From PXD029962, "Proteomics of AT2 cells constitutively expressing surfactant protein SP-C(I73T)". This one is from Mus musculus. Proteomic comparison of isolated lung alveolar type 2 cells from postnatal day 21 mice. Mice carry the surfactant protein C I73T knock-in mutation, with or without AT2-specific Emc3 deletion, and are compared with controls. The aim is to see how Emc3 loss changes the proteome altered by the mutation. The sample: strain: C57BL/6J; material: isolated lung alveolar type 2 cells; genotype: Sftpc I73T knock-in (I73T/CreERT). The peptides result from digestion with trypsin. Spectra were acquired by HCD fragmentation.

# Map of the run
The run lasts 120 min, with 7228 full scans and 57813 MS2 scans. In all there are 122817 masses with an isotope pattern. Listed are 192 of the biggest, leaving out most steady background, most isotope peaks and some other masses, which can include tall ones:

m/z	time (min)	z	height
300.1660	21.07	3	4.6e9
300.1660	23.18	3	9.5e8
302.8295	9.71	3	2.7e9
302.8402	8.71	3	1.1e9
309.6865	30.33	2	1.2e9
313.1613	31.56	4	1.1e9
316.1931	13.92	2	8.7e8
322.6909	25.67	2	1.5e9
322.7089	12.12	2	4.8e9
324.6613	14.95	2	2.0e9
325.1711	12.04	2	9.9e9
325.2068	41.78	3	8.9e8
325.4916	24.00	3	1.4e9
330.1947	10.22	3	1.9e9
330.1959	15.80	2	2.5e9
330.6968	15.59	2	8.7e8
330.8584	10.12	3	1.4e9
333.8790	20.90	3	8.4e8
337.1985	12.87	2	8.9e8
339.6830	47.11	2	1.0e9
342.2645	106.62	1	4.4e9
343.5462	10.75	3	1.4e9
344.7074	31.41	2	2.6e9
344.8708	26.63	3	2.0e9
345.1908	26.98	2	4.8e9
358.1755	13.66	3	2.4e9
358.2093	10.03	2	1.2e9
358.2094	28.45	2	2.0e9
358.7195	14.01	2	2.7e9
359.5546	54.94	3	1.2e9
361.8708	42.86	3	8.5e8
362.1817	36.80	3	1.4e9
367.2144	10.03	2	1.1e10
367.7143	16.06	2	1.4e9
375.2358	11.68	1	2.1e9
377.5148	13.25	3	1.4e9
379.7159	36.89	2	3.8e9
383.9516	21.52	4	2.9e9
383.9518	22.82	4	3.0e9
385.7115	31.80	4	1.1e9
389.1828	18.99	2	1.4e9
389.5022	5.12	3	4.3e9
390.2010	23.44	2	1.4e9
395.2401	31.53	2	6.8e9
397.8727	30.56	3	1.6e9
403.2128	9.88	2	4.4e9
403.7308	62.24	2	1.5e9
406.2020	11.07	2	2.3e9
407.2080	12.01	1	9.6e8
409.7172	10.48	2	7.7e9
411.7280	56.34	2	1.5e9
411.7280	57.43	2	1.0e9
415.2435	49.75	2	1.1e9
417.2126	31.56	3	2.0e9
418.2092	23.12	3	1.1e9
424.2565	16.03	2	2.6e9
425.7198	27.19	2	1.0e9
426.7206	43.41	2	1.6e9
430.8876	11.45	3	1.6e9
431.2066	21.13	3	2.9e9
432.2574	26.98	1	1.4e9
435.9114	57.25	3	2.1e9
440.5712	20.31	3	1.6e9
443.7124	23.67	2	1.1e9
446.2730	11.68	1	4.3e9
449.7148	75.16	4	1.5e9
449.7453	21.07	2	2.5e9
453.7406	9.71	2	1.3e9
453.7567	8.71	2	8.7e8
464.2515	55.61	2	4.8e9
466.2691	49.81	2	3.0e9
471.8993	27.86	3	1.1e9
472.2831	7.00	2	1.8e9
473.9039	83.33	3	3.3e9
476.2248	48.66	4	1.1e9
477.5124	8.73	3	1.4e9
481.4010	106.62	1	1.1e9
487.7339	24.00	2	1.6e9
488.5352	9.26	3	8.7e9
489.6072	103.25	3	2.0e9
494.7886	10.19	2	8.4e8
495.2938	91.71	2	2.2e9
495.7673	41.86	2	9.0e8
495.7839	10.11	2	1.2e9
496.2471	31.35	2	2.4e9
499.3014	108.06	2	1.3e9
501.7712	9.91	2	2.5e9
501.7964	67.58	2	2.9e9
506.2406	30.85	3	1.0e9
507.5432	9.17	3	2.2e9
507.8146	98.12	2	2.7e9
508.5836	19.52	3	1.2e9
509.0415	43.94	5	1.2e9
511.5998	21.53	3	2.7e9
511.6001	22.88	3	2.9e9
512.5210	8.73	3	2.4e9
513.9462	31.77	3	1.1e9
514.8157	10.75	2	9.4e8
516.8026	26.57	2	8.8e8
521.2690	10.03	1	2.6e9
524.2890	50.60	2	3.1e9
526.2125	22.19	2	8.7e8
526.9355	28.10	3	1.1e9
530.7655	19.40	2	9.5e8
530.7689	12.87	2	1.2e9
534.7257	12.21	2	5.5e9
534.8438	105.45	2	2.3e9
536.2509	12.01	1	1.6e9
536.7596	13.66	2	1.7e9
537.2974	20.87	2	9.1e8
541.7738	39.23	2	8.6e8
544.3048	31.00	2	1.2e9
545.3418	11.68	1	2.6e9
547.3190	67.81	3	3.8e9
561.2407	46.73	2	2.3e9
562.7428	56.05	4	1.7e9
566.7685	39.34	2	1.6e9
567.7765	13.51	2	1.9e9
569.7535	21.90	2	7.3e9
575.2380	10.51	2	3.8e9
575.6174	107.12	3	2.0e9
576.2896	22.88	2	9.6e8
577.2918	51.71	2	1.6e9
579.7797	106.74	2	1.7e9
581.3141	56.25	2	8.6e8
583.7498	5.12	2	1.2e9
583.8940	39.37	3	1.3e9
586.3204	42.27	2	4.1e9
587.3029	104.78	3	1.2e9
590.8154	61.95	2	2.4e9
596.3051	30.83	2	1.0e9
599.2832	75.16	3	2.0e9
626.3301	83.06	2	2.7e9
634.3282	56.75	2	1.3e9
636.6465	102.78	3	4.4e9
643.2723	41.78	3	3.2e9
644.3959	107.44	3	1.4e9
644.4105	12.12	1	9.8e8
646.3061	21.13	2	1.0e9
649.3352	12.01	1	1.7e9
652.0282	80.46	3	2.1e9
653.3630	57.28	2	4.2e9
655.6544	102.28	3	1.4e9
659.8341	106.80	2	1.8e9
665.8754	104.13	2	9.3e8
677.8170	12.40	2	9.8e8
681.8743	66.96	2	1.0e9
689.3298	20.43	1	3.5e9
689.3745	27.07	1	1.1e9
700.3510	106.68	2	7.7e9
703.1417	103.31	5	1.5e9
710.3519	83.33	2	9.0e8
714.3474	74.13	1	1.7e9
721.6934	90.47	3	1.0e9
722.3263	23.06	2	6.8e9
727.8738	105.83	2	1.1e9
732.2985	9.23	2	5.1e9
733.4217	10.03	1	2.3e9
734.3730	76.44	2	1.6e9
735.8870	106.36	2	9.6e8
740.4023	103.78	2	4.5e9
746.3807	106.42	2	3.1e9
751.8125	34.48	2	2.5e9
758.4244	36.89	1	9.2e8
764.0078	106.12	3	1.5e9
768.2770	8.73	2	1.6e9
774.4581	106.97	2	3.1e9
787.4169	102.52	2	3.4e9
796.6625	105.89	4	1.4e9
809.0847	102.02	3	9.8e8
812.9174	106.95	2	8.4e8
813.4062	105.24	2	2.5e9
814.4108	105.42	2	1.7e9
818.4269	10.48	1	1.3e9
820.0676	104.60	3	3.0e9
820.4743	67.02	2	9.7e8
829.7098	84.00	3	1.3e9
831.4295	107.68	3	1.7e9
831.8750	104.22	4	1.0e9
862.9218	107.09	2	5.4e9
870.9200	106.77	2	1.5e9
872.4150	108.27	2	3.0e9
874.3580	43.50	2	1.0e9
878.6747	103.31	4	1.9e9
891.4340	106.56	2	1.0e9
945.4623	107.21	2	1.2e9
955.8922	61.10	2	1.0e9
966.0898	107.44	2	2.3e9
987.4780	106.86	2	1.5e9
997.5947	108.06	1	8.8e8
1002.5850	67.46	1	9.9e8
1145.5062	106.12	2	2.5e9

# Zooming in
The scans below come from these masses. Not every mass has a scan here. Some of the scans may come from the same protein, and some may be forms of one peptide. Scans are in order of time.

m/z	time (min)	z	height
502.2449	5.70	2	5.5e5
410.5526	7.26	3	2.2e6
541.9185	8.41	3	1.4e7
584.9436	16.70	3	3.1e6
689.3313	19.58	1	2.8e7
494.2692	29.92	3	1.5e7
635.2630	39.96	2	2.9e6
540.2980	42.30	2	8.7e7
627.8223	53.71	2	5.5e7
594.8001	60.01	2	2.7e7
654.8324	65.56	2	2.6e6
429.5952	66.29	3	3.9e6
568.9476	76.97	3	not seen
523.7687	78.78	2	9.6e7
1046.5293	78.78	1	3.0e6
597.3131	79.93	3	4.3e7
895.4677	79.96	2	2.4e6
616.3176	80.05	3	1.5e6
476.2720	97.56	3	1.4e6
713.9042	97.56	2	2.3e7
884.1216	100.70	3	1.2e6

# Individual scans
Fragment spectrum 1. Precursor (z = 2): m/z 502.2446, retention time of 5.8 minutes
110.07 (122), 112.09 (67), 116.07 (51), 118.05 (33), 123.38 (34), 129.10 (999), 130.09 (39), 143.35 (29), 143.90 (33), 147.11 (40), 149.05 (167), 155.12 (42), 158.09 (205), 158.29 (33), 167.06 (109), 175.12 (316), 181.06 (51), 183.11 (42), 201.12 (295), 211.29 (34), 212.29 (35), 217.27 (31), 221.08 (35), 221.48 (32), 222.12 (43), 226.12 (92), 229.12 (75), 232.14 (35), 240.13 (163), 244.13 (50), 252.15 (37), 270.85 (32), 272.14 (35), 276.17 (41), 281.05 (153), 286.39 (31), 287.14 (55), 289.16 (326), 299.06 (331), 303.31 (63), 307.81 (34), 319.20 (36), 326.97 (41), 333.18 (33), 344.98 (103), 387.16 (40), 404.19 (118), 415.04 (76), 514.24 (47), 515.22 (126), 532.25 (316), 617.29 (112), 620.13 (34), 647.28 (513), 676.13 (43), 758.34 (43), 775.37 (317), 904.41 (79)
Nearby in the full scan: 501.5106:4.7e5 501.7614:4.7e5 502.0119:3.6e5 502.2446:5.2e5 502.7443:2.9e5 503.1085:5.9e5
Peptide call: VEKDQDGGR, probability 99%
Source protein: Small ribosomal subunit protein eS19 (Rps19, Q9CZX8)
What each peak is:
y(6)	647.28
y(3)	289.16
y(7)	775.37
y(1)	175.12
y(5)	532.25
a(2)	201.12
y(1)-NH3	158.09
y(5)-NH3	515.22
y(4)	404.19
y(8)	904.41
b(2)	229.12
imm R-NH3	112.09
int(KD)	244.13
y(5)-H2O	514.24
y(7)-NH3	758.34
y(4)-NH3	387.16
y(2)	232.14
y(3)-NH3	272.14

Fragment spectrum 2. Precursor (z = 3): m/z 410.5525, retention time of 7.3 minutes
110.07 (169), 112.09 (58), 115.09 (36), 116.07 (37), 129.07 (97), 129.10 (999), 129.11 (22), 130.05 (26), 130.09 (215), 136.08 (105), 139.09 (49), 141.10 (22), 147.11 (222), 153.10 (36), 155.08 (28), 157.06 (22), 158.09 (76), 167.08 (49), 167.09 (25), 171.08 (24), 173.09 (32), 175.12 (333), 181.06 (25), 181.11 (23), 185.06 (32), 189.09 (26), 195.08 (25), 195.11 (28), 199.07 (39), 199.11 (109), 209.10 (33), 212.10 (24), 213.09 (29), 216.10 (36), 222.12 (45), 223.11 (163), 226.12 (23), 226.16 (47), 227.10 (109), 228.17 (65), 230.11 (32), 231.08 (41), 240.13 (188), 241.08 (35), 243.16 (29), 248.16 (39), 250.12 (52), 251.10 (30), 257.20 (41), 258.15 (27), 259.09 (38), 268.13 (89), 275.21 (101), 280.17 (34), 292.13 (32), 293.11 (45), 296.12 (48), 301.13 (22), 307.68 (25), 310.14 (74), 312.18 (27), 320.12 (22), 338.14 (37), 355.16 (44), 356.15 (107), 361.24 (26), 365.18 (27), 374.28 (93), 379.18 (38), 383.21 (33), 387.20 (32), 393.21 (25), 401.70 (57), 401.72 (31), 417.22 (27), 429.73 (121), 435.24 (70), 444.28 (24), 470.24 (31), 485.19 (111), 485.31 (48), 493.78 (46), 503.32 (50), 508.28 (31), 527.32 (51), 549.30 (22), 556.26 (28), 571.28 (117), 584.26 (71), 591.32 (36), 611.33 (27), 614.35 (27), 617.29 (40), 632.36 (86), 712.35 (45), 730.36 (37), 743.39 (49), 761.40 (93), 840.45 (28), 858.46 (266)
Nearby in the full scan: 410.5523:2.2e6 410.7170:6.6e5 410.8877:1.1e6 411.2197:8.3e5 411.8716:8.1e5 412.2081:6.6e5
Peptide call: NEKPEEEVKK, probability 99%
Source protein: Spliceosome-associated protein CWC27 homolog (Cwc27, Q3TKY6)
What each peak is:
y(1)-H2O	129.10
y(7)	858.46
y(1)	147.11
y(1)-NH3	130.09
y(7)^2+	429.73
int(PEEE)	485.19
int(PEE)	356.15
y(2)	275.21
y(3)	374.28
y(6)	761.40
y(5)	632.36
int(PEEEV)	584.26
y(4)	503.32
y(6)-H2O	743.39
y(4)-H2O	485.31
y(8)^2+	493.78
int(PEEEVK)	712.35
b(3)-NH3	355.16
y(2)-H2O	257.20
int(PEE-H2O)	338.14
a(2)	216.10
y(4)-H2O^2+	243.16
y(7)-H2O	840.45
y(5)-H2O	614.35
y(5)-H2O^2+	307.68
b(4)-H2O^2+	226.12
y(9)-H2O^2+	549.30

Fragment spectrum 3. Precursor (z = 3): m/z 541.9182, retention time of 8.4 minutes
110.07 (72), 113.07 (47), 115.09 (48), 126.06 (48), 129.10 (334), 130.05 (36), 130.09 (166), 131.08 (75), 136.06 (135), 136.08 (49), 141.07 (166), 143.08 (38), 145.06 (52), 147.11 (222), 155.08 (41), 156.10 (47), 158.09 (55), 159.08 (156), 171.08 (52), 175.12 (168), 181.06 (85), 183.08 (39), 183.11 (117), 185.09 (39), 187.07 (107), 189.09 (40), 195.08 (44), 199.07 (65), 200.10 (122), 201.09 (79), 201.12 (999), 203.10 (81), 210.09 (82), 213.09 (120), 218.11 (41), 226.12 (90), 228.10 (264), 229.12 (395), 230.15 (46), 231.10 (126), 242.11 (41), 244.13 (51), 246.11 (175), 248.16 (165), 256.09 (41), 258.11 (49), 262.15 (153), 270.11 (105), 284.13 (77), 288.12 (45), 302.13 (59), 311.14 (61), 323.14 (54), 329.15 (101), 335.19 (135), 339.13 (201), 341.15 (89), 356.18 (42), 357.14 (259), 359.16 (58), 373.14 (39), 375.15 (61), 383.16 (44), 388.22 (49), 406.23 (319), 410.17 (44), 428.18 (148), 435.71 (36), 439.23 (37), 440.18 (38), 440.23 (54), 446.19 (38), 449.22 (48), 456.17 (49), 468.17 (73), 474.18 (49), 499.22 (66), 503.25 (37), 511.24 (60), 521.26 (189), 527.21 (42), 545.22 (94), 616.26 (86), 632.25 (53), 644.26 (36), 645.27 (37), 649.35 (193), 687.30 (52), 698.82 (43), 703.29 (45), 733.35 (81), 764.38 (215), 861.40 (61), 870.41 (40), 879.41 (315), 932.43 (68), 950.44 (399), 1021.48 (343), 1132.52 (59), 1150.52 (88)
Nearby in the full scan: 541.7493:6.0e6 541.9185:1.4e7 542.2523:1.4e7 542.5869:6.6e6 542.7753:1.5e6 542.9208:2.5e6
Peptide call: VESGTEAADDKDASTK, probability 99%
Source protein: Predicted gene, 19935 (Gm19935, A0A1B0GSF9)
What each peak is:
a(2)	201.12
y(9)	950.44
b(2)	229.12
y(10)	1021.48
y(1)-H2O	129.10
y(4)	406.23
y(8)	879.41
int(SGT-H2O)	228.10
y(1)	147.11
y(7)	764.38
y(6)	649.35
y(5)	521.26
int(SGT)	246.11
y(1)-NH3	130.09
int(GT-H2O)	141.07
y(2)	248.16
int(GT)	159.08
y(3)	335.19
int(TE)	231.10
int(TE-H2O)	213.09
int(AD)	187.07
int(GTE-H2O)	270.11
y(11)	1150.52
int(TE-CO)	203.10
int(EA)	201.09
int(TEA-H2O)	284.13
int(GT-CO)	131.08
y(9)-H2O	932.43
y(8)-H2O	861.40
int(ESGT)	375.15
y(10)^2+	511.24
int(TEA)	302.13
y(11)-H2O	1132.52
int(DDK)	359.16
int(SG)	145.06
int(ST-H2O)	171.08
int(DK)	244.13
int(DDKD)	474.18
int(AAD)	258.11
y(4)-H2O	388.22
int(AA-CO)	115.09
y(2)-H2O	230.15
int(GTE)	288.12
int(ST)	189.09
int(EA-H2O)	183.08
int(AADD)	373.14
int(AA)	143.08
y(5)-H2O	503.25

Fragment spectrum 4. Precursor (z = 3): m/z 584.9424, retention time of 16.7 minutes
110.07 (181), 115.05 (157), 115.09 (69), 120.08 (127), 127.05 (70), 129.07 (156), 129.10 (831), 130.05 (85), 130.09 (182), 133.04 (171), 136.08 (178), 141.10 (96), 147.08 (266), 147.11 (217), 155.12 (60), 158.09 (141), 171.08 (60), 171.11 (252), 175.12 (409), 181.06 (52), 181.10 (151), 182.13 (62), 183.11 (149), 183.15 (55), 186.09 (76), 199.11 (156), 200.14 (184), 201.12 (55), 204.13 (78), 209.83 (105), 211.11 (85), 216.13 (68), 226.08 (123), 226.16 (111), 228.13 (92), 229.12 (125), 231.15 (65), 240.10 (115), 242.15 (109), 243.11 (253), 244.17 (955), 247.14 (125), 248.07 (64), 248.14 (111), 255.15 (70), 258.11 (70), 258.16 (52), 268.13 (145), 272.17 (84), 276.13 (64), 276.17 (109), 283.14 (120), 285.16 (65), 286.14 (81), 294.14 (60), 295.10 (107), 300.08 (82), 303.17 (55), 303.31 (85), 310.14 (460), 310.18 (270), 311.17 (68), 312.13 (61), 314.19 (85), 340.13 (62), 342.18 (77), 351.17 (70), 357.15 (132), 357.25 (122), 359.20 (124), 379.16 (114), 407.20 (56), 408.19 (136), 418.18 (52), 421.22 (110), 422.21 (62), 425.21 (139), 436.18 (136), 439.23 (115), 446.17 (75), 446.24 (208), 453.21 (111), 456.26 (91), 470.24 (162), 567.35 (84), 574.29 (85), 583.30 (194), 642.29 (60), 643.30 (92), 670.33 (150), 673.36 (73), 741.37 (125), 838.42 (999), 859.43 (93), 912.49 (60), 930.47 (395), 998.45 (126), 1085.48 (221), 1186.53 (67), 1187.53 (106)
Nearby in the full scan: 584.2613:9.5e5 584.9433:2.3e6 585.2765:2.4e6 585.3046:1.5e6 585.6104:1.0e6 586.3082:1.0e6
Peptide call: GGQNLPTSC(+57.02)PASHSSPR, probability 99%
Source protein: Centrosomal protein of 41 kDa (Cep41, Q99NF3)
What each peak is:
y(8)	838.42
y(1)	175.12
b(3)	243.11
y(10)	1085.48
y(4)	446.24
y(5)	583.30
imm H	110.07
imm C(cam)	133.04
b(5)	470.24
b(2)	115.05
y(6)	670.33
int(PTS-H2O)	268.13
y(1)-NH3	158.09
b(4)	357.15
y(9)	998.45
y(7)	741.37
y(3)	359.20
b(3)-NH3	226.08
y(5)-H2O^2+	283.14
b(5)-NH3	453.21
y(2)	272.17
int(PTS)	286.14
y(3)-NH3	342.18
int(PTSC(+57.02))	446.17
y(2)-NH3	255.15
y(11)	1186.53
b(4)-NH3	340.13
int(SHS)	312.13
y(12)^2+	642.29

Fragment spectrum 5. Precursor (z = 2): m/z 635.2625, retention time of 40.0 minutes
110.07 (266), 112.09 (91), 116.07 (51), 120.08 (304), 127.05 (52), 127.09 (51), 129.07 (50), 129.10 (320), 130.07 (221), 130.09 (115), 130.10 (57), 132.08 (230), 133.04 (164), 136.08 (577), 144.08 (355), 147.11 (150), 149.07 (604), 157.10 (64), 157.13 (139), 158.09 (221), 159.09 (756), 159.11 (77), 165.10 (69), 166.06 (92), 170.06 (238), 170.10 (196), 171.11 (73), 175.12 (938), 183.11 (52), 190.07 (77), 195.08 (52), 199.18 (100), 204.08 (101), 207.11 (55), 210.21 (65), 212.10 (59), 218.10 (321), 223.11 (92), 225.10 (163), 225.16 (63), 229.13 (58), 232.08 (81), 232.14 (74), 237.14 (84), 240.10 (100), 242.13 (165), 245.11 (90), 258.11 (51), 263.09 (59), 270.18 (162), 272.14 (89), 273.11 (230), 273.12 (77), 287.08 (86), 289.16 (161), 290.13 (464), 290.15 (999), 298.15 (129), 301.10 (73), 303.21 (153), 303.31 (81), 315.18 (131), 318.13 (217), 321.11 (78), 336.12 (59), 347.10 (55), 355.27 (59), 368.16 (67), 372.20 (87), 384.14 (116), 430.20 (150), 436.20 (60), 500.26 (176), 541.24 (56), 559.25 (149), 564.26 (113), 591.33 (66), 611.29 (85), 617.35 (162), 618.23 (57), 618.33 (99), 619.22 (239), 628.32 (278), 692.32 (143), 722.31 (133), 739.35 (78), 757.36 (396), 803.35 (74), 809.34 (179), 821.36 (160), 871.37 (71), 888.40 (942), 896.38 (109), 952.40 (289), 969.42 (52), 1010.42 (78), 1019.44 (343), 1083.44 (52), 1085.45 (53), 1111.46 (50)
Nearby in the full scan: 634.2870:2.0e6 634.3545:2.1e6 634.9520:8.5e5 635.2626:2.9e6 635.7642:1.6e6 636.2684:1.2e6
Peptide call: WMMEQQM(+15.99)NR, probability 99%
Source protein: Dimethylaniline monooxygenase [N-oxide-forming] 2 (Fmo2, Q8K2I3)
What each peak is:
y(7)-CH4SO	888.40
y(1)	175.12
imm W	159.09
a(2)	290.13
y(6)-CH4SO	757.36
y(8)-CH4SO	1019.44
y(7)	952.40
y(5)-CH4SO	628.32
y(1)-NH3	158.09
b(2)	318.13
y(4)-CH4SO	500.26
y(2)	289.16
y(6)	821.36
y(5)	692.32
y(4)	564.26
imm R-NH3	112.09
y(2)-NH3	272.14
y(3)-CH4SO	372.20
y(6)-H2O	803.35
y(3)	436.20
y(8)	1083.44

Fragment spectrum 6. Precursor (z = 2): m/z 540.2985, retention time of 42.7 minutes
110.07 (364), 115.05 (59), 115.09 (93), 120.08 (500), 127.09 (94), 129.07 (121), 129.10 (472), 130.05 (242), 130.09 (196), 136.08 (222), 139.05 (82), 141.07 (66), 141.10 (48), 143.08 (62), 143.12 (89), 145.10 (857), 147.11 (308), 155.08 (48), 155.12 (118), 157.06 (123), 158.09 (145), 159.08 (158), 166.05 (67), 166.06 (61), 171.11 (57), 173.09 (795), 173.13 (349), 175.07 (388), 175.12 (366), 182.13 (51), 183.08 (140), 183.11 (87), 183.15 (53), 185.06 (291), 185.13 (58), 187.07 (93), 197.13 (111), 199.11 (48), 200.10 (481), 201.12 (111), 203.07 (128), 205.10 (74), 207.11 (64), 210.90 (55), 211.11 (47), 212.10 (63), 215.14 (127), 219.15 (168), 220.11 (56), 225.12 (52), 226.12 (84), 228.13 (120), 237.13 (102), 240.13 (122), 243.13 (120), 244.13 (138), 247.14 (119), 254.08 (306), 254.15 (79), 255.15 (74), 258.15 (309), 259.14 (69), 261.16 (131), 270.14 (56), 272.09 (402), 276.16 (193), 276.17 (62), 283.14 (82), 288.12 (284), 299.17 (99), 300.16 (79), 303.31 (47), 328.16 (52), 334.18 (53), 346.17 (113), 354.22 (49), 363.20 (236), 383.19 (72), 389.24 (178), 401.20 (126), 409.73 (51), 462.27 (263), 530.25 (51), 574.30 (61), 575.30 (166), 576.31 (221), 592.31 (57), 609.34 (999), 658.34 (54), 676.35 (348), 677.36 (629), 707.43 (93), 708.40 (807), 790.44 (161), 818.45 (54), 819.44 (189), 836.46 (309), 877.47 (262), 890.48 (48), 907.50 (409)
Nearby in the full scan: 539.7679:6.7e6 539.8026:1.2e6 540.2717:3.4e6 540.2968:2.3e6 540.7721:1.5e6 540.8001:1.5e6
Peptide call: TAAQVFVSTR, probability 99%
Source protein: Dimethylaniline monooxygenase [N-oxide-forming] 2 (Fmo2, Q8K2I3)
What each peak is:
y(5)	609.34
a(2)	145.10
y(6)	708.40
b(2)	173.09
imm F	120.08
y(8)	907.50
y(1)	175.12
y(7)	836.46
y(4)	462.27
y(3)	363.20
y(7)-NH3	819.44
y(1)-NH3	158.09
b(3)	244.13
y(3)-NH3	346.17
int(AQV)	299.17
b(3)-H2O	226.12
y(2)-NH3	259.14
y(2)	276.17
y(5)-NH3	592.31
y(7)-H2O	818.45
int(FVS)	334.18
y(7)-H2O^2+	409.73
b(2)-H2O	155.08
y(8)-NH3	890.48

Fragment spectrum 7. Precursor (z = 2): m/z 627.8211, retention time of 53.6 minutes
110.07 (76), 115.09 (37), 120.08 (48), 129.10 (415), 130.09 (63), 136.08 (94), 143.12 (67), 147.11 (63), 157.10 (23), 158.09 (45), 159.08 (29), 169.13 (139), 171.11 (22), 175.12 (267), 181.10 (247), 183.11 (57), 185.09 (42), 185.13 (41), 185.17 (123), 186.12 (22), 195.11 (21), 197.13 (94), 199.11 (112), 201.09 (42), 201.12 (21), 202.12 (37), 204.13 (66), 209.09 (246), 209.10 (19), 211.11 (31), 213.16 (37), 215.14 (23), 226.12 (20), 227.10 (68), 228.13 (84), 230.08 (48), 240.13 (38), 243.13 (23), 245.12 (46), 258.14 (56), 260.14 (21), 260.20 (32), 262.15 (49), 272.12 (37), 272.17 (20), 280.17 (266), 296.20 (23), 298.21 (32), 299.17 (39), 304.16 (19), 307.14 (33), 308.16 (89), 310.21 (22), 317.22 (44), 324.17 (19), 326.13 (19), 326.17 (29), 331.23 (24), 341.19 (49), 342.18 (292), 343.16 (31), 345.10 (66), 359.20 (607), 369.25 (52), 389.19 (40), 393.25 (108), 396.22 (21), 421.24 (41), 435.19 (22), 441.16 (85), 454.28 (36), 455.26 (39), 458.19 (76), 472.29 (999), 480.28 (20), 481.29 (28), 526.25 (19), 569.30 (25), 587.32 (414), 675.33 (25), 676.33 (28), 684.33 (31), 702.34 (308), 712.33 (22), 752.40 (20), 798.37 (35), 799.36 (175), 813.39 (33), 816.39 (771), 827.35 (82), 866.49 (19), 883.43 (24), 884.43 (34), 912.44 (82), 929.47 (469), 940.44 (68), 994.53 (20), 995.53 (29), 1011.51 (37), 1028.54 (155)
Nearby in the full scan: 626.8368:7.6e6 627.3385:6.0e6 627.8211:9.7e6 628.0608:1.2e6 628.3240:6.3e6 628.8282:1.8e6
Peptide call: EPVLNDDLPSR, probability 99%
Source protein: Dimethylaniline monooxygenase [N-oxide-forming] 2 (Fmo2, Q8K2I3)
What each peak is:
y(4)	472.29
y(7)	816.39
y(3)	359.20
y(8)	929.47
y(5)	587.32
y(6)	702.34
y(3)-NH3	342.18
y(1)	175.12
b(2)-H2O	209.09
y(7)-NH3	799.36
y(9)	1028.54
int(PV-CO)	169.13
int(VL-CO)	185.17
a(2)	199.11
int(PV)	197.13
b(3)-H2O	308.16
int(LN)	228.13
y(8)-NH3	912.44
int(LNDD)	458.19
b(2)	227.10
int(NDD)	345.10
y(3)-H2O	341.19
y(2)	262.15
int(ND)	230.08
y(2)-NH3	245.12
y(1)-NH3	158.09
int(PS)	185.09
b(4)-H2O	421.24
y(4)-NH3	455.26
int(VL)	213.16
y(9)-NH3	1011.51
y(4)-H2O	454.28
y(7)-H2O	798.37
y(6)-NH3^2+	343.16
y(6)-H2O	684.33
b(3)	326.17
y(5)-H2O	569.30
int(PS-CO)	157.10
int(PVL)	310.21

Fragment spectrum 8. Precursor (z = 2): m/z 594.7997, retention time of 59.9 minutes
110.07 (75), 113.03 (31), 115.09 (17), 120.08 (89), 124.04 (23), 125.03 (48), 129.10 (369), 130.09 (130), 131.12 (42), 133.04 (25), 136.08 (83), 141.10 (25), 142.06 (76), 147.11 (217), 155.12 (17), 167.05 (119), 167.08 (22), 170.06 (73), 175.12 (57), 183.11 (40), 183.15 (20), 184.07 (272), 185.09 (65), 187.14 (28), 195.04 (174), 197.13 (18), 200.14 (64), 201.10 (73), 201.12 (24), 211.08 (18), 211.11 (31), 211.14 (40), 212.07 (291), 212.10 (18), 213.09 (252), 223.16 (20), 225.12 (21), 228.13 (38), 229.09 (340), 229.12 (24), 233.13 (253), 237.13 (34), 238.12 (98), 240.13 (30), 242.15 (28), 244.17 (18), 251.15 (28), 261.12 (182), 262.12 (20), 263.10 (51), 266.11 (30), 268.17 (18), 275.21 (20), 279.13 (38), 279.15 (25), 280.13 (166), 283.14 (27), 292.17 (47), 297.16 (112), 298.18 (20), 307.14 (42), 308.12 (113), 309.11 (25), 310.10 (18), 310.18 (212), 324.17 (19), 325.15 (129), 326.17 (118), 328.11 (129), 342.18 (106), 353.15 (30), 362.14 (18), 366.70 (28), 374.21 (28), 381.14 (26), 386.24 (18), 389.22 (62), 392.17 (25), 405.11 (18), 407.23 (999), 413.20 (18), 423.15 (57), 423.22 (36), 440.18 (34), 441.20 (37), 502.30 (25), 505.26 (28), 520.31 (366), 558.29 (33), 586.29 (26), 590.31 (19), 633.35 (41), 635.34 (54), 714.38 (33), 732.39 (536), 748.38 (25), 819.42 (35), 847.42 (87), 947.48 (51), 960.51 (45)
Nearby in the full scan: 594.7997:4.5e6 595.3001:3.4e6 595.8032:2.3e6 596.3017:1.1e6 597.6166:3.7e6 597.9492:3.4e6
Peptide call: NNLDPDLPYK, probability 99%
Source protein: Dehydrogenase/reductase SDR family member 7 (Dhrs7, Q9CXR1)
What each peak is:
y(3)	407.23
y(6)	732.39
y(1)-H2O	129.10
y(4)	520.31
b(2)	229.09
b(2)-NH3	212.07
int(PY-CO)	233.13
int(DP)	213.09
y(1)	147.11
y(2)	310.18
int(PY)	261.12
y(1)-NH3	130.09
int(DPD)	328.11
b(3)-NH3	325.15
int(LDP)	326.17
b(3)	342.18
y(7)	847.42
imm Y	136.08
a(2)	201.10
int(DP-CO)	185.09
int(NL-CO)	200.14
y(3)-H2O	389.22
y(5)	635.34
y(2)-H2O	292.17
y(8)	960.51
int(LP)	211.14
int(NL)	228.13
int(LDPD)	441.20
int(PDLP)	423.22
b(4)-NH3	440.18
y(6)-H2O	714.38
y(6)^2+	366.70
int(LPY)	374.21
p-NH3^2+	586.29
y(4)-H2O	502.30
int(LD-CO)	201.12
int(LD)	229.12
int(LP-CO)	183.15
b(3)-H2O	324.17
b(2)-H2O	211.08

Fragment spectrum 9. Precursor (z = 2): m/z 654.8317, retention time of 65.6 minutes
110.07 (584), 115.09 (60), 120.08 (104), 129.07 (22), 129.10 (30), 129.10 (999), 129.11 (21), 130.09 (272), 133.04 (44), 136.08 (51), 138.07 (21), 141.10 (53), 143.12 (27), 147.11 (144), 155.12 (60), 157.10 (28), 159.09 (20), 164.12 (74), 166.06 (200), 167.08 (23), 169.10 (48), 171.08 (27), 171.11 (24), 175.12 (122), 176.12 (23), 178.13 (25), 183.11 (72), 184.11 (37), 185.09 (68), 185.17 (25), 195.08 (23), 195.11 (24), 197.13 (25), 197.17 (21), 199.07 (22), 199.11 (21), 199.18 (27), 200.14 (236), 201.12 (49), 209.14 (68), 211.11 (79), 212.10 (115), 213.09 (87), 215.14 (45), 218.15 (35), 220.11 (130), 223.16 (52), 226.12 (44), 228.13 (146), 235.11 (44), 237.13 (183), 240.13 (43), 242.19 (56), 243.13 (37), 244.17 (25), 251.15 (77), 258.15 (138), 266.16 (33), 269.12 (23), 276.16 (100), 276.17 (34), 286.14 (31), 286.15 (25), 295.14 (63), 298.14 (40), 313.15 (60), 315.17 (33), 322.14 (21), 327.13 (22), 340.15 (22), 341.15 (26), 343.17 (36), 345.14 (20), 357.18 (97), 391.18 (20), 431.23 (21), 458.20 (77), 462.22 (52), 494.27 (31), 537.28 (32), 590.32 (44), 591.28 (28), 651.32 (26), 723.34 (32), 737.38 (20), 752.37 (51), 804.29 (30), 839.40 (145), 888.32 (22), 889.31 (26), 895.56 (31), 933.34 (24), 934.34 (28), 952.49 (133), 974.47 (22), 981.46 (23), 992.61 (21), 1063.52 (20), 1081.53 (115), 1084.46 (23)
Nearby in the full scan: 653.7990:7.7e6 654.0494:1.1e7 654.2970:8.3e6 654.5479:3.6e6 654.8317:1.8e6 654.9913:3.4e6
Peptide call: NLELSTNSFQR, probability 99%
Source protein: Lebercilin (Lca5, Q80ST9)
What each peak is:
a(2)	200.14
b(2)	228.13
y(7)	839.40
y(8)	952.49
y(1)	175.12
y(9)	1081.53
imm F	120.08
b(3)	357.18
b(2)-NH3	211.11
y(6)	752.37
y(4)	537.28
y(5)	651.32
y(2)-NH3	286.15
b(3)-NH3	340.15
y(9)-H2O	1063.52

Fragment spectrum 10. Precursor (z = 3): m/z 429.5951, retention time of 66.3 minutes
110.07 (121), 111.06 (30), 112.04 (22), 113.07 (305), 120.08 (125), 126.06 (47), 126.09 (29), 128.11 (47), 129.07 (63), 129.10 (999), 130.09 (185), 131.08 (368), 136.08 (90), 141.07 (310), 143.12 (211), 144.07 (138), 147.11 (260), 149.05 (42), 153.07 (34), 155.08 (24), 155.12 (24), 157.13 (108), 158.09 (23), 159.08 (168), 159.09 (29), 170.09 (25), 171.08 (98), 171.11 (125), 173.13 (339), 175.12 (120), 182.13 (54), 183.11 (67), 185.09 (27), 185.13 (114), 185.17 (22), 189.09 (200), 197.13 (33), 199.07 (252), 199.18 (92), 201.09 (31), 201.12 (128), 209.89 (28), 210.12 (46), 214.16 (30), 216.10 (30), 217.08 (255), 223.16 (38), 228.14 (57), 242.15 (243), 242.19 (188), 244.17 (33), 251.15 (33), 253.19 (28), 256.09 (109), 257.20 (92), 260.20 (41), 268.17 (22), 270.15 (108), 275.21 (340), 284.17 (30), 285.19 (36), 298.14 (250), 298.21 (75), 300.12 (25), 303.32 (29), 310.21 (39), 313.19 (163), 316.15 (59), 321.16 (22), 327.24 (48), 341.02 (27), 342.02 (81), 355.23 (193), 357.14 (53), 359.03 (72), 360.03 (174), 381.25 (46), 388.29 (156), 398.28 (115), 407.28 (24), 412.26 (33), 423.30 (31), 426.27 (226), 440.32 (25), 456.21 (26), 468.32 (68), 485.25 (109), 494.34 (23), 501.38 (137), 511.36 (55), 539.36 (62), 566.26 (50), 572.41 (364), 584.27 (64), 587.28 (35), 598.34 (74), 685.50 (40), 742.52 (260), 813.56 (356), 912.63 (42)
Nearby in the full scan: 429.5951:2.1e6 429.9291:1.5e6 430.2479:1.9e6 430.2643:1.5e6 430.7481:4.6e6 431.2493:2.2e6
Peptide call: GTDTVAGIALIKK, probability 99%
Source protein: Nicotinamide phosphoribosyltransferase (Nampt, Q99KQ4)
What each peak is:
y(1)-H2O	129.10
a(2)	131.08
y(5)	572.41
y(8)	813.56
y(2)	275.21
b(2)-H2O	141.07
y(1)	147.11
y(7)	742.52
int(DTV-H2O)	298.14
int(AGI)	242.15
int(GIAL)	355.23
y(1)-NH3	130.09
b(2)	159.08
int(AGIA)	313.19
y(3)	388.29
y(4)	501.38
b(3)-H2O	256.09
y(2)-H2O	257.20
int(IAL)	298.21
b(7)-H2O	584.27
int(DTV)	316.15
int(VAG)	228.14
b(4)-H2O	357.14
y(9)	912.63
y(6)	685.50
b(5)-H2O	456.21
y(8)^2+	407.28

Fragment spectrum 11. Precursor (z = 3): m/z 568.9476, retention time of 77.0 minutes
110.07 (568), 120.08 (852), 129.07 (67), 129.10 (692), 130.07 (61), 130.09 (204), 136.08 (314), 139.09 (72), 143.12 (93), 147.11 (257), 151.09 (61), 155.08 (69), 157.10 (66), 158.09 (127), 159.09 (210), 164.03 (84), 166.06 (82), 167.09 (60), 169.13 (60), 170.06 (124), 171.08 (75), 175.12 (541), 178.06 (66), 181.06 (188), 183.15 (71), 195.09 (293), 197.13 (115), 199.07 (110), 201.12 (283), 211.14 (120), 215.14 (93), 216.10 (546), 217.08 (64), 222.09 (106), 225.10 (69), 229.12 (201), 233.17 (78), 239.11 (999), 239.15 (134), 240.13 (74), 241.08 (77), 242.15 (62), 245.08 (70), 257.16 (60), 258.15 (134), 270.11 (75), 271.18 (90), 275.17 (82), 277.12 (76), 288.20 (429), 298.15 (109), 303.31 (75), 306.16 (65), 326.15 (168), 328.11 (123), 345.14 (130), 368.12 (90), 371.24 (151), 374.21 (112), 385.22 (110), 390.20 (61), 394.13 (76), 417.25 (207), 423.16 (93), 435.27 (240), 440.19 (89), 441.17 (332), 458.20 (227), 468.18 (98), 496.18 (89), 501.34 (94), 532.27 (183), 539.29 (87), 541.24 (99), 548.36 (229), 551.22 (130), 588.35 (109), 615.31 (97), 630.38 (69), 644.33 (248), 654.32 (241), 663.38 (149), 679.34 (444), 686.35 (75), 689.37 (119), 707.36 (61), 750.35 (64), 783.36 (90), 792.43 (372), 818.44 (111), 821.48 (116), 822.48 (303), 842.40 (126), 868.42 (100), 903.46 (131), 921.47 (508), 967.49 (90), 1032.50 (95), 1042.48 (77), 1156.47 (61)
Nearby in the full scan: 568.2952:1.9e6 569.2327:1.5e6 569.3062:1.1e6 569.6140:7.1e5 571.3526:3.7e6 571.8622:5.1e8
Peptide call: VREPGDEEEDLFLR via the M+1 peak, probability 99%
Source protein: Lebercilin (Lca5, Q80ST9)
What each peak is:
imm F	120.08
y(1)	175.12
y(7)	921.47
y(2)	288.20
y(6)	792.43
b(6)	654.32
y(3)	435.27
y(4)	548.36
y(5)	663.38
b(2)-NH3	239.15
y(7)-H2O	903.46
y(1)-NH3	158.09
b(3)	385.22
y(8)-H2O	1032.50
y(2)-NH3	271.18
b(7)	783.36
b(5)	539.29
int(PGD)	270.11
b(10)	1156.47

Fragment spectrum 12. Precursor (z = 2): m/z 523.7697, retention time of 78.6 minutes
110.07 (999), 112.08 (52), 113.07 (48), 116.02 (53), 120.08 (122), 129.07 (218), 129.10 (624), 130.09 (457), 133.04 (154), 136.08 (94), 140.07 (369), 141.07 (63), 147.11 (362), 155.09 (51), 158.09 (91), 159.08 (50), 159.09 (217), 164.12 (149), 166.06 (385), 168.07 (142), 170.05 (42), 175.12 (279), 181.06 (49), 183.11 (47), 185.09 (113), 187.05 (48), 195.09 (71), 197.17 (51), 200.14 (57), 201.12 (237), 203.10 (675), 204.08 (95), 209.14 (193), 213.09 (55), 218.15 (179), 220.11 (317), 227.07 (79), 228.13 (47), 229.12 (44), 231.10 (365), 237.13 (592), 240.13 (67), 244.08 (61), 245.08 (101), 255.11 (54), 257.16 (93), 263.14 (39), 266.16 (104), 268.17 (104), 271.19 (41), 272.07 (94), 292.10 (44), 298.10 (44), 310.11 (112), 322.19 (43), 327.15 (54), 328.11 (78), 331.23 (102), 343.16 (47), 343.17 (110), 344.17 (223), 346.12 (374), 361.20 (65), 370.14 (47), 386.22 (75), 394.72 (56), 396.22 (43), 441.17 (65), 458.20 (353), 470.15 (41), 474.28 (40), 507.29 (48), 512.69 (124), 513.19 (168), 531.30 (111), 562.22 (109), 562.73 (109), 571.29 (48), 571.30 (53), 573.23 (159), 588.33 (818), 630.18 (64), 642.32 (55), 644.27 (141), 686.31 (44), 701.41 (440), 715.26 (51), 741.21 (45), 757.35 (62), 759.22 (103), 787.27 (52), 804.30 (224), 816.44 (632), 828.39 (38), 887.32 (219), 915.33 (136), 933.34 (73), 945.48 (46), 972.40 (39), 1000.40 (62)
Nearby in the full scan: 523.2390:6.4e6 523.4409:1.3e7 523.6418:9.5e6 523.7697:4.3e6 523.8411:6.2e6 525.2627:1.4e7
Peptide call: TEDIGGLWR, probability 99%
Source protein: Dimethylaniline monooxygenase [N-oxide-forming] 2 (Fmo2, Q8K2I3)
What each peak is:
y(5)	588.33
a(2)	203.10
y(7)	816.44
y(6)	701.41
b(3)	346.12
b(2)	231.10
y(1)	175.12
y(2)-NH3	344.17
imm W	159.09
y(4)	531.30
y(1)-NH3	158.09
b(3)-H2O	328.11
y(2)	361.20
b(2)-H2O	213.09
y(5)-NH3	571.30
int(DIGG)	343.16
int(IGG)	228.13
y(8)	945.48
y(3)	474.28

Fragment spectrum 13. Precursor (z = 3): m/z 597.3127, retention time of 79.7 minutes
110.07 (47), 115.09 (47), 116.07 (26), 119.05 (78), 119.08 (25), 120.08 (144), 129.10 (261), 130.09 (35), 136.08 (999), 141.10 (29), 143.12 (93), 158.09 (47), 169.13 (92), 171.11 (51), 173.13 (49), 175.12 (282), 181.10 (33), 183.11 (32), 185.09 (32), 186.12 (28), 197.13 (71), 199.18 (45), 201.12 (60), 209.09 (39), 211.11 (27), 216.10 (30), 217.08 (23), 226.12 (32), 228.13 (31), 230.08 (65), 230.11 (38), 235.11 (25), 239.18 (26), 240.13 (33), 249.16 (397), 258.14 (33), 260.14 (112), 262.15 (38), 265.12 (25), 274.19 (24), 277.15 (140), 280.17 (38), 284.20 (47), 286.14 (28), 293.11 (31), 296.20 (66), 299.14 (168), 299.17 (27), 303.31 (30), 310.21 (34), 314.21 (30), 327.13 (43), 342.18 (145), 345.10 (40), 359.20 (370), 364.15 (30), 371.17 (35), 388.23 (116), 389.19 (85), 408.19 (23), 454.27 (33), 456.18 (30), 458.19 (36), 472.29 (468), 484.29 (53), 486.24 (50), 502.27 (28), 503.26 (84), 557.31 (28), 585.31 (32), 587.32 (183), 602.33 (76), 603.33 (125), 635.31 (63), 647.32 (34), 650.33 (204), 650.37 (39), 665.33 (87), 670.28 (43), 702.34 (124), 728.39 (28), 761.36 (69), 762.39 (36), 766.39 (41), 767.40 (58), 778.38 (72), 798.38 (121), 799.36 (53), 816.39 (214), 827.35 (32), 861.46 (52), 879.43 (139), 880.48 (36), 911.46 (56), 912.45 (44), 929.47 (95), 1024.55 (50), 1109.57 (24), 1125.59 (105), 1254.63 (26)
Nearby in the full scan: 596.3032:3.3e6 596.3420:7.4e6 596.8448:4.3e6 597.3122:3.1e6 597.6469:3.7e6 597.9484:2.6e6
Relative to scan 7, the neutral mass is about 535.29 Da heavier. Recurring here: scan 7's y(1), y(2), y(3), y(4), y(5), y(6), y(7) and y(8). Moved by the same mass: scan 7's b(2) to 762.39 (b(6) here), b(3) to 861.46 (b(7) here).
Peptide call: YLMKEPVLNDDLPSR, probability 99%
Source protein: Dimethylaniline monooxygenase [N-oxide-forming] 2 (Fmo2, Q8K2I3)
What each peak is:
imm Y	136.08
y(4)	472.29
a(2)	249.16
y(3)	359.20
y(1)	175.12
y(7)	816.39
y(5)	587.32
y(3)-NH3	342.18
b(2)	277.15
y(6)	702.34
y(7)-H2O	798.38
int(MK)	260.14
y(10)	1125.59
y(8)	929.47
int(PV-CO)	169.13
b(5)	665.33
int(MKE)	389.19
int(PV)	197.13
int(ND)	230.08
y(8)-H2O	911.46
y(7)-NH3	799.36
b(7)	861.46
int(MKEP)	486.24
y(1)-NH3	158.09
y(8)-NH3	912.45
int(NDD)	345.10
y(2)	262.15
int(LNDD)	458.19
b(6)	762.39
int(MKE-H2O)	371.17
b(5)-H2O	647.32
int(PVL)	310.21
int(KE-H2O)	240.13
int(KEPV)	454.27
int(KE)	258.14
int(PS)	185.09
y(4)-NH3^2+	228.13
int(LMKE)	502.27
y(11)	1254.63
b(3)	408.19

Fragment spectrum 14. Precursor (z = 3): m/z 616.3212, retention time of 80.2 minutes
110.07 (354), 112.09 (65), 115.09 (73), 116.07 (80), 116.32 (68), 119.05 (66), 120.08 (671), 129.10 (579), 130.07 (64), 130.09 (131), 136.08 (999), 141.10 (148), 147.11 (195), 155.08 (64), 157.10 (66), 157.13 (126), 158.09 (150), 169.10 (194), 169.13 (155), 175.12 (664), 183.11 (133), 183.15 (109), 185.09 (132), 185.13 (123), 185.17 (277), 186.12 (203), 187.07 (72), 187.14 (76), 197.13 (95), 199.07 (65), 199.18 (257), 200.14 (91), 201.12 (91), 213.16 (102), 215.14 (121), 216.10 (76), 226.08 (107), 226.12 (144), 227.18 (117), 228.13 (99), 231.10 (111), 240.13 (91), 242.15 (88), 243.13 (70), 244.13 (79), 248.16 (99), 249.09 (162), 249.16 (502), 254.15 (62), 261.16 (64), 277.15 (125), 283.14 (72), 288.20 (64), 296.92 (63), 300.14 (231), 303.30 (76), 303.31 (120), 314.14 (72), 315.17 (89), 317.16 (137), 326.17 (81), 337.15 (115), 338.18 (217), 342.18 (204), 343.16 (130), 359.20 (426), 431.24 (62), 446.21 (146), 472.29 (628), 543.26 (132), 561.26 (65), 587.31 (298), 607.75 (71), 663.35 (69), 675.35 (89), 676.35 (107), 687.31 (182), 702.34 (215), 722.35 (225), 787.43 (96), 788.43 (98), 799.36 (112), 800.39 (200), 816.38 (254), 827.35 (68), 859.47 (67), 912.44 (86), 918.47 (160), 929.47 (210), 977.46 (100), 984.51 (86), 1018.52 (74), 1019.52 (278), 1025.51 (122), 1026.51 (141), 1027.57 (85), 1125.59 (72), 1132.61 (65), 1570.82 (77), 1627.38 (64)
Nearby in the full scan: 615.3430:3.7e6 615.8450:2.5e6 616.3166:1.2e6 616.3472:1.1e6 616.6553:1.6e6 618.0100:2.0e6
Compared with scan 13, this peptide measures about 57.03 Da heavier. Recurring here: that scan's y(1), y(3), y(4), y(5), y(6), y(7), y(8) and y(10). Moved by the same mass: that scan's b(5) to 722.35, b(7) to 918.47.
Peptide call: YLMK(+57.02)EPVLNDDLPSR, probability 60%; else YLMKE(+57.02)PVLNDDLPSR, probability 10%; else none of these, probability 30%
The site of the modification is ambiguous.
Source protein: Dimethylaniline monooxygenase [N-oxide-forming] 2 (Fmo2, Q8K2I3), if the peptide is right
What each peak is (first sequence):
imm Y	136.08
y(1)	175.12
y(4)	472.29
a(2)	249.16
y(3)	359.20
y(5)	587.31
y(7)	816.38
b(5)	722.35
y(6)	702.34
y(8)	929.47
y(3)-NH3	342.18
b(7)	918.47
y(1)-NH3	158.09
int(MK(+57.02)E)	446.21
int(MK(+57.02)EP)	543.26
y(6)-NH3^2+	343.16
b(2)	277.15
y(7)-NH3	799.36
y(4)-NH3^2+	228.13
y(8)-NH3	912.44
int(EPV)	326.17
y(10)	1125.59
imm R-NH3	112.09

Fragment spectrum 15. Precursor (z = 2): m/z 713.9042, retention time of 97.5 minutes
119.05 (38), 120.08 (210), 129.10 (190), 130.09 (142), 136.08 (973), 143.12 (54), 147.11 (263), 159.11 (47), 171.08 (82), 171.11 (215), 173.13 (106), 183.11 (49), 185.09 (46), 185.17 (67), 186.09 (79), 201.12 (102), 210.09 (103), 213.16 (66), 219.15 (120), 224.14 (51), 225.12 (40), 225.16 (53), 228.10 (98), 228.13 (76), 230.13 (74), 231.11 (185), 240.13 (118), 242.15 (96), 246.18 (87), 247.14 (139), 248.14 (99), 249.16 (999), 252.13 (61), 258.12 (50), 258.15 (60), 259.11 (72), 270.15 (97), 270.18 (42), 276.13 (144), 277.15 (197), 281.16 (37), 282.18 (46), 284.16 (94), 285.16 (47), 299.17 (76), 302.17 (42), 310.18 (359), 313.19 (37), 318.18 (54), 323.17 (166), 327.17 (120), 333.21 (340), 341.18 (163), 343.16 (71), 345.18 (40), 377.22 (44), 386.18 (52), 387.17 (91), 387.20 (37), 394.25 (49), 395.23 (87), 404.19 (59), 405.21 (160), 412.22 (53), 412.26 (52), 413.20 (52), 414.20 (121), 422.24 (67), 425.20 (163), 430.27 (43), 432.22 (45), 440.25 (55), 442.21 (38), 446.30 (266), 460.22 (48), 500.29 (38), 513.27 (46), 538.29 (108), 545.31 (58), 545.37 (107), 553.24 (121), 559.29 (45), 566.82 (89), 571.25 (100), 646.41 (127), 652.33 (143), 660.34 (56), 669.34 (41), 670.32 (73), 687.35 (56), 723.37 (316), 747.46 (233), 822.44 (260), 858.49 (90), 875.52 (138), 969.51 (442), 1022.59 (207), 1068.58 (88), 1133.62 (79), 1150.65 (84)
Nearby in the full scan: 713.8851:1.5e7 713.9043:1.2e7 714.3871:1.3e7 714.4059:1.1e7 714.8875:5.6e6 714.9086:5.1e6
Peptide call: YIQFQTTVISVK, probability 99%
Source protein: Dimethylaniline monooxygenase [N-oxide-forming] 2 (Fmo2, Q8K2I3)
What each peak is:
a(2)	249.16
imm Y	136.08
y(3)	333.21
y(4)	446.30
y(1)	147.11
y(7)	747.46
imm F	120.08
y(9)	1022.59
b(2)	277.15
y(1)-H2O	129.10
b(3)	405.21
y(1)-NH3	130.09
y(8)	875.52
y(6)	646.41
y(5)	545.37
int(TTV-H2O)	284.16
y(8)-NH3	858.49
y(10)-H2O^2+	566.82
y(2)	246.18
y(10)	1150.65
y(10)-NH3	1133.62
int(QFQ)	404.19
a(3)	377.22
int(TTV)	302.17
b(3)-H2O	387.20
Likely interfering peptide: LGSTVFVANLDYK, 2+, precursor 713.88. Ions: b(2) 171.11, b(3) 258.15, y(2) 310.18, y(3) 425.20, y(4) 538.29, y(5) 652.33, y(6) 723.37, y(7) 822.44, y(8) 969.51, y(9) 1068.58

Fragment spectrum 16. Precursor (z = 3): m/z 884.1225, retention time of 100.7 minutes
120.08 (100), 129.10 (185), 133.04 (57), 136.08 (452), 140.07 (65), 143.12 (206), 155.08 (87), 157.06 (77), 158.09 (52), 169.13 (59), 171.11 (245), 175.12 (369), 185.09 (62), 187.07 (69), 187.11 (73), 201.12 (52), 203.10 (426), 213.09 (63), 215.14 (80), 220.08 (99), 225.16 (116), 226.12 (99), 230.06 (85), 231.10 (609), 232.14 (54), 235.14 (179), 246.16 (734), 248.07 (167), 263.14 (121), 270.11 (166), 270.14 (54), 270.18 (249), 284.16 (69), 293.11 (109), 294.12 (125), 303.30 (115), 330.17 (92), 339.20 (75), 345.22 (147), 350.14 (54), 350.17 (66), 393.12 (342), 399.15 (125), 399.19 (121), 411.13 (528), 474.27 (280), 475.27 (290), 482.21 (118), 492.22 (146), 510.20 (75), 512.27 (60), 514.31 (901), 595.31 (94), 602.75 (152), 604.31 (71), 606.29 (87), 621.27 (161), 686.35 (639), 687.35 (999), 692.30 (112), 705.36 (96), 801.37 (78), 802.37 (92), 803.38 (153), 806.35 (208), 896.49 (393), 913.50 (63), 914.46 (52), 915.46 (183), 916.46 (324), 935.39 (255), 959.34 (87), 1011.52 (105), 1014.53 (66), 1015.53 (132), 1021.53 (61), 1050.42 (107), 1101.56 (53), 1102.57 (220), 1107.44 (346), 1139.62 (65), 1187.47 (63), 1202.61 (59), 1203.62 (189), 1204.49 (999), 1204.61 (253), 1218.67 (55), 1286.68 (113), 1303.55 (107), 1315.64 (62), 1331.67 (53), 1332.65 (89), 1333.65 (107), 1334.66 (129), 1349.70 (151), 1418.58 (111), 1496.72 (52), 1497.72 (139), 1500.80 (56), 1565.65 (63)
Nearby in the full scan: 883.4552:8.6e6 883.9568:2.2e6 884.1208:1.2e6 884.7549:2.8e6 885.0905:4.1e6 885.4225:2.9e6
Peptide call: C(+57.02)SYVVTNGLGVNVFKDPVADPNKR via the M+1 peak, probability 65%; else C(+57.02)SYVVTN(+0.98)GLGVNVFKDPVADPNKR, probability 15%; else C(+57.02)SYVVTNGLGVN(+0.98)VFKDPVADPNKR, probability 5%
Source protein: Nicotinamide phosphoribosyltransferase (Nampt, Q99KQ4)
What each peak is (first sequence):
y(4)	514.31
b(3)	411.13
imm Y	136.08
y(8)	896.49
y(1)	175.12
b(3)-H2O	393.12
int(LGV)	270.18
b(7)-H2O	806.35
b(2)	248.07
a(4)	482.21
y(11)	1286.68
b(6)-H2O	692.30
y(9)	1011.52
imm F	120.08
a(2)	220.08
b(2)-H2O	230.06
b(4)	510.20
int(SYV)	350.17
y(10)	1139.62
y(17)^2+	913.50
a(1)	133.04
y(1)-NH3	158.09

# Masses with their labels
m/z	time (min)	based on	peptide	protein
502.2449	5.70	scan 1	VEKDQDGGR	Rps19
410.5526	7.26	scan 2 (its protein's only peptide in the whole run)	NEKPEEEVKK	Cwc27 (rests on one peptide)
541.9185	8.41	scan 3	VESGTEAADDKDASTK	Predicted gene, 19935 (A0A1B0GSF9)
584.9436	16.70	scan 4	GGQNLPTSC(+57.02)PASHSSPR	Cep41
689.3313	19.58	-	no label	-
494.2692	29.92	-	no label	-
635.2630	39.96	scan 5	WMMEQQM(+15.99)NR	Fmo2
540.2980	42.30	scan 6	TAAQVFVSTR	Fmo2
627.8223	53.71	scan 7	EPVLNDDLPSR	Fmo2
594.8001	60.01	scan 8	NNLDPDLPYK	Dhrs7
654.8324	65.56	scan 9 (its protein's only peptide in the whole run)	NLELSTNSFQR	Lca5 (rests on one peptide)
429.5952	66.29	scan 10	GTDTVAGIALIKK	Nampt
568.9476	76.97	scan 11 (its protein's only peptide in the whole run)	VREPGDEEEDLFLR via the M+1 peak	Lca5 (rests on one peptide)
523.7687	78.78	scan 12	TEDIGGLWR	Fmo2
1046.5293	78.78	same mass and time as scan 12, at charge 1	TEDIGGLWR	Fmo2
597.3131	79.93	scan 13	YLMKEPVLNDDLPSR	Fmo2
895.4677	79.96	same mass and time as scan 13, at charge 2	YLMKEPVLNDDLPSR	Fmo2
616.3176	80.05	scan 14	YLMK(+57.02)EPVLNDDLPSR (uncertain)	Fmo2, if the peptide is right
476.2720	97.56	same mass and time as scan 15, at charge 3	YIQFQTTVISVK	Fmo2
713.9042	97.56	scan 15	YIQFQTTVISVK	Fmo2
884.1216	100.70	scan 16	C(+57.02)SYVVTNGLGVNVFKDPVADPNKR via the M+1 peak (modification uncertain)	Nampt

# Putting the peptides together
- Scans 5, 6, 7, 12, 13 and 15: 6 peptides of Dimethylaniline monooxygenase [N-oxide-forming] 2 (Fmo2, Q8K2I3). These scans cover residues 34-42, 103-114, 206-215, 254-262 and 277-291 of its 535 residues. Scan 14 may belong here too.
- Scans 9 and 11: 2 peptides of Lebercilin (Lca5, Q80ST9). These scans cover residues 248-258 and 654-667 of its 704 residues.
- Scans 10 and 16: 2 peptides of Nicotinamide phosphoribosyltransferase (Nampt, Q99KQ4). These scans cover residues 217-229 and 401-424 of its 491 residues.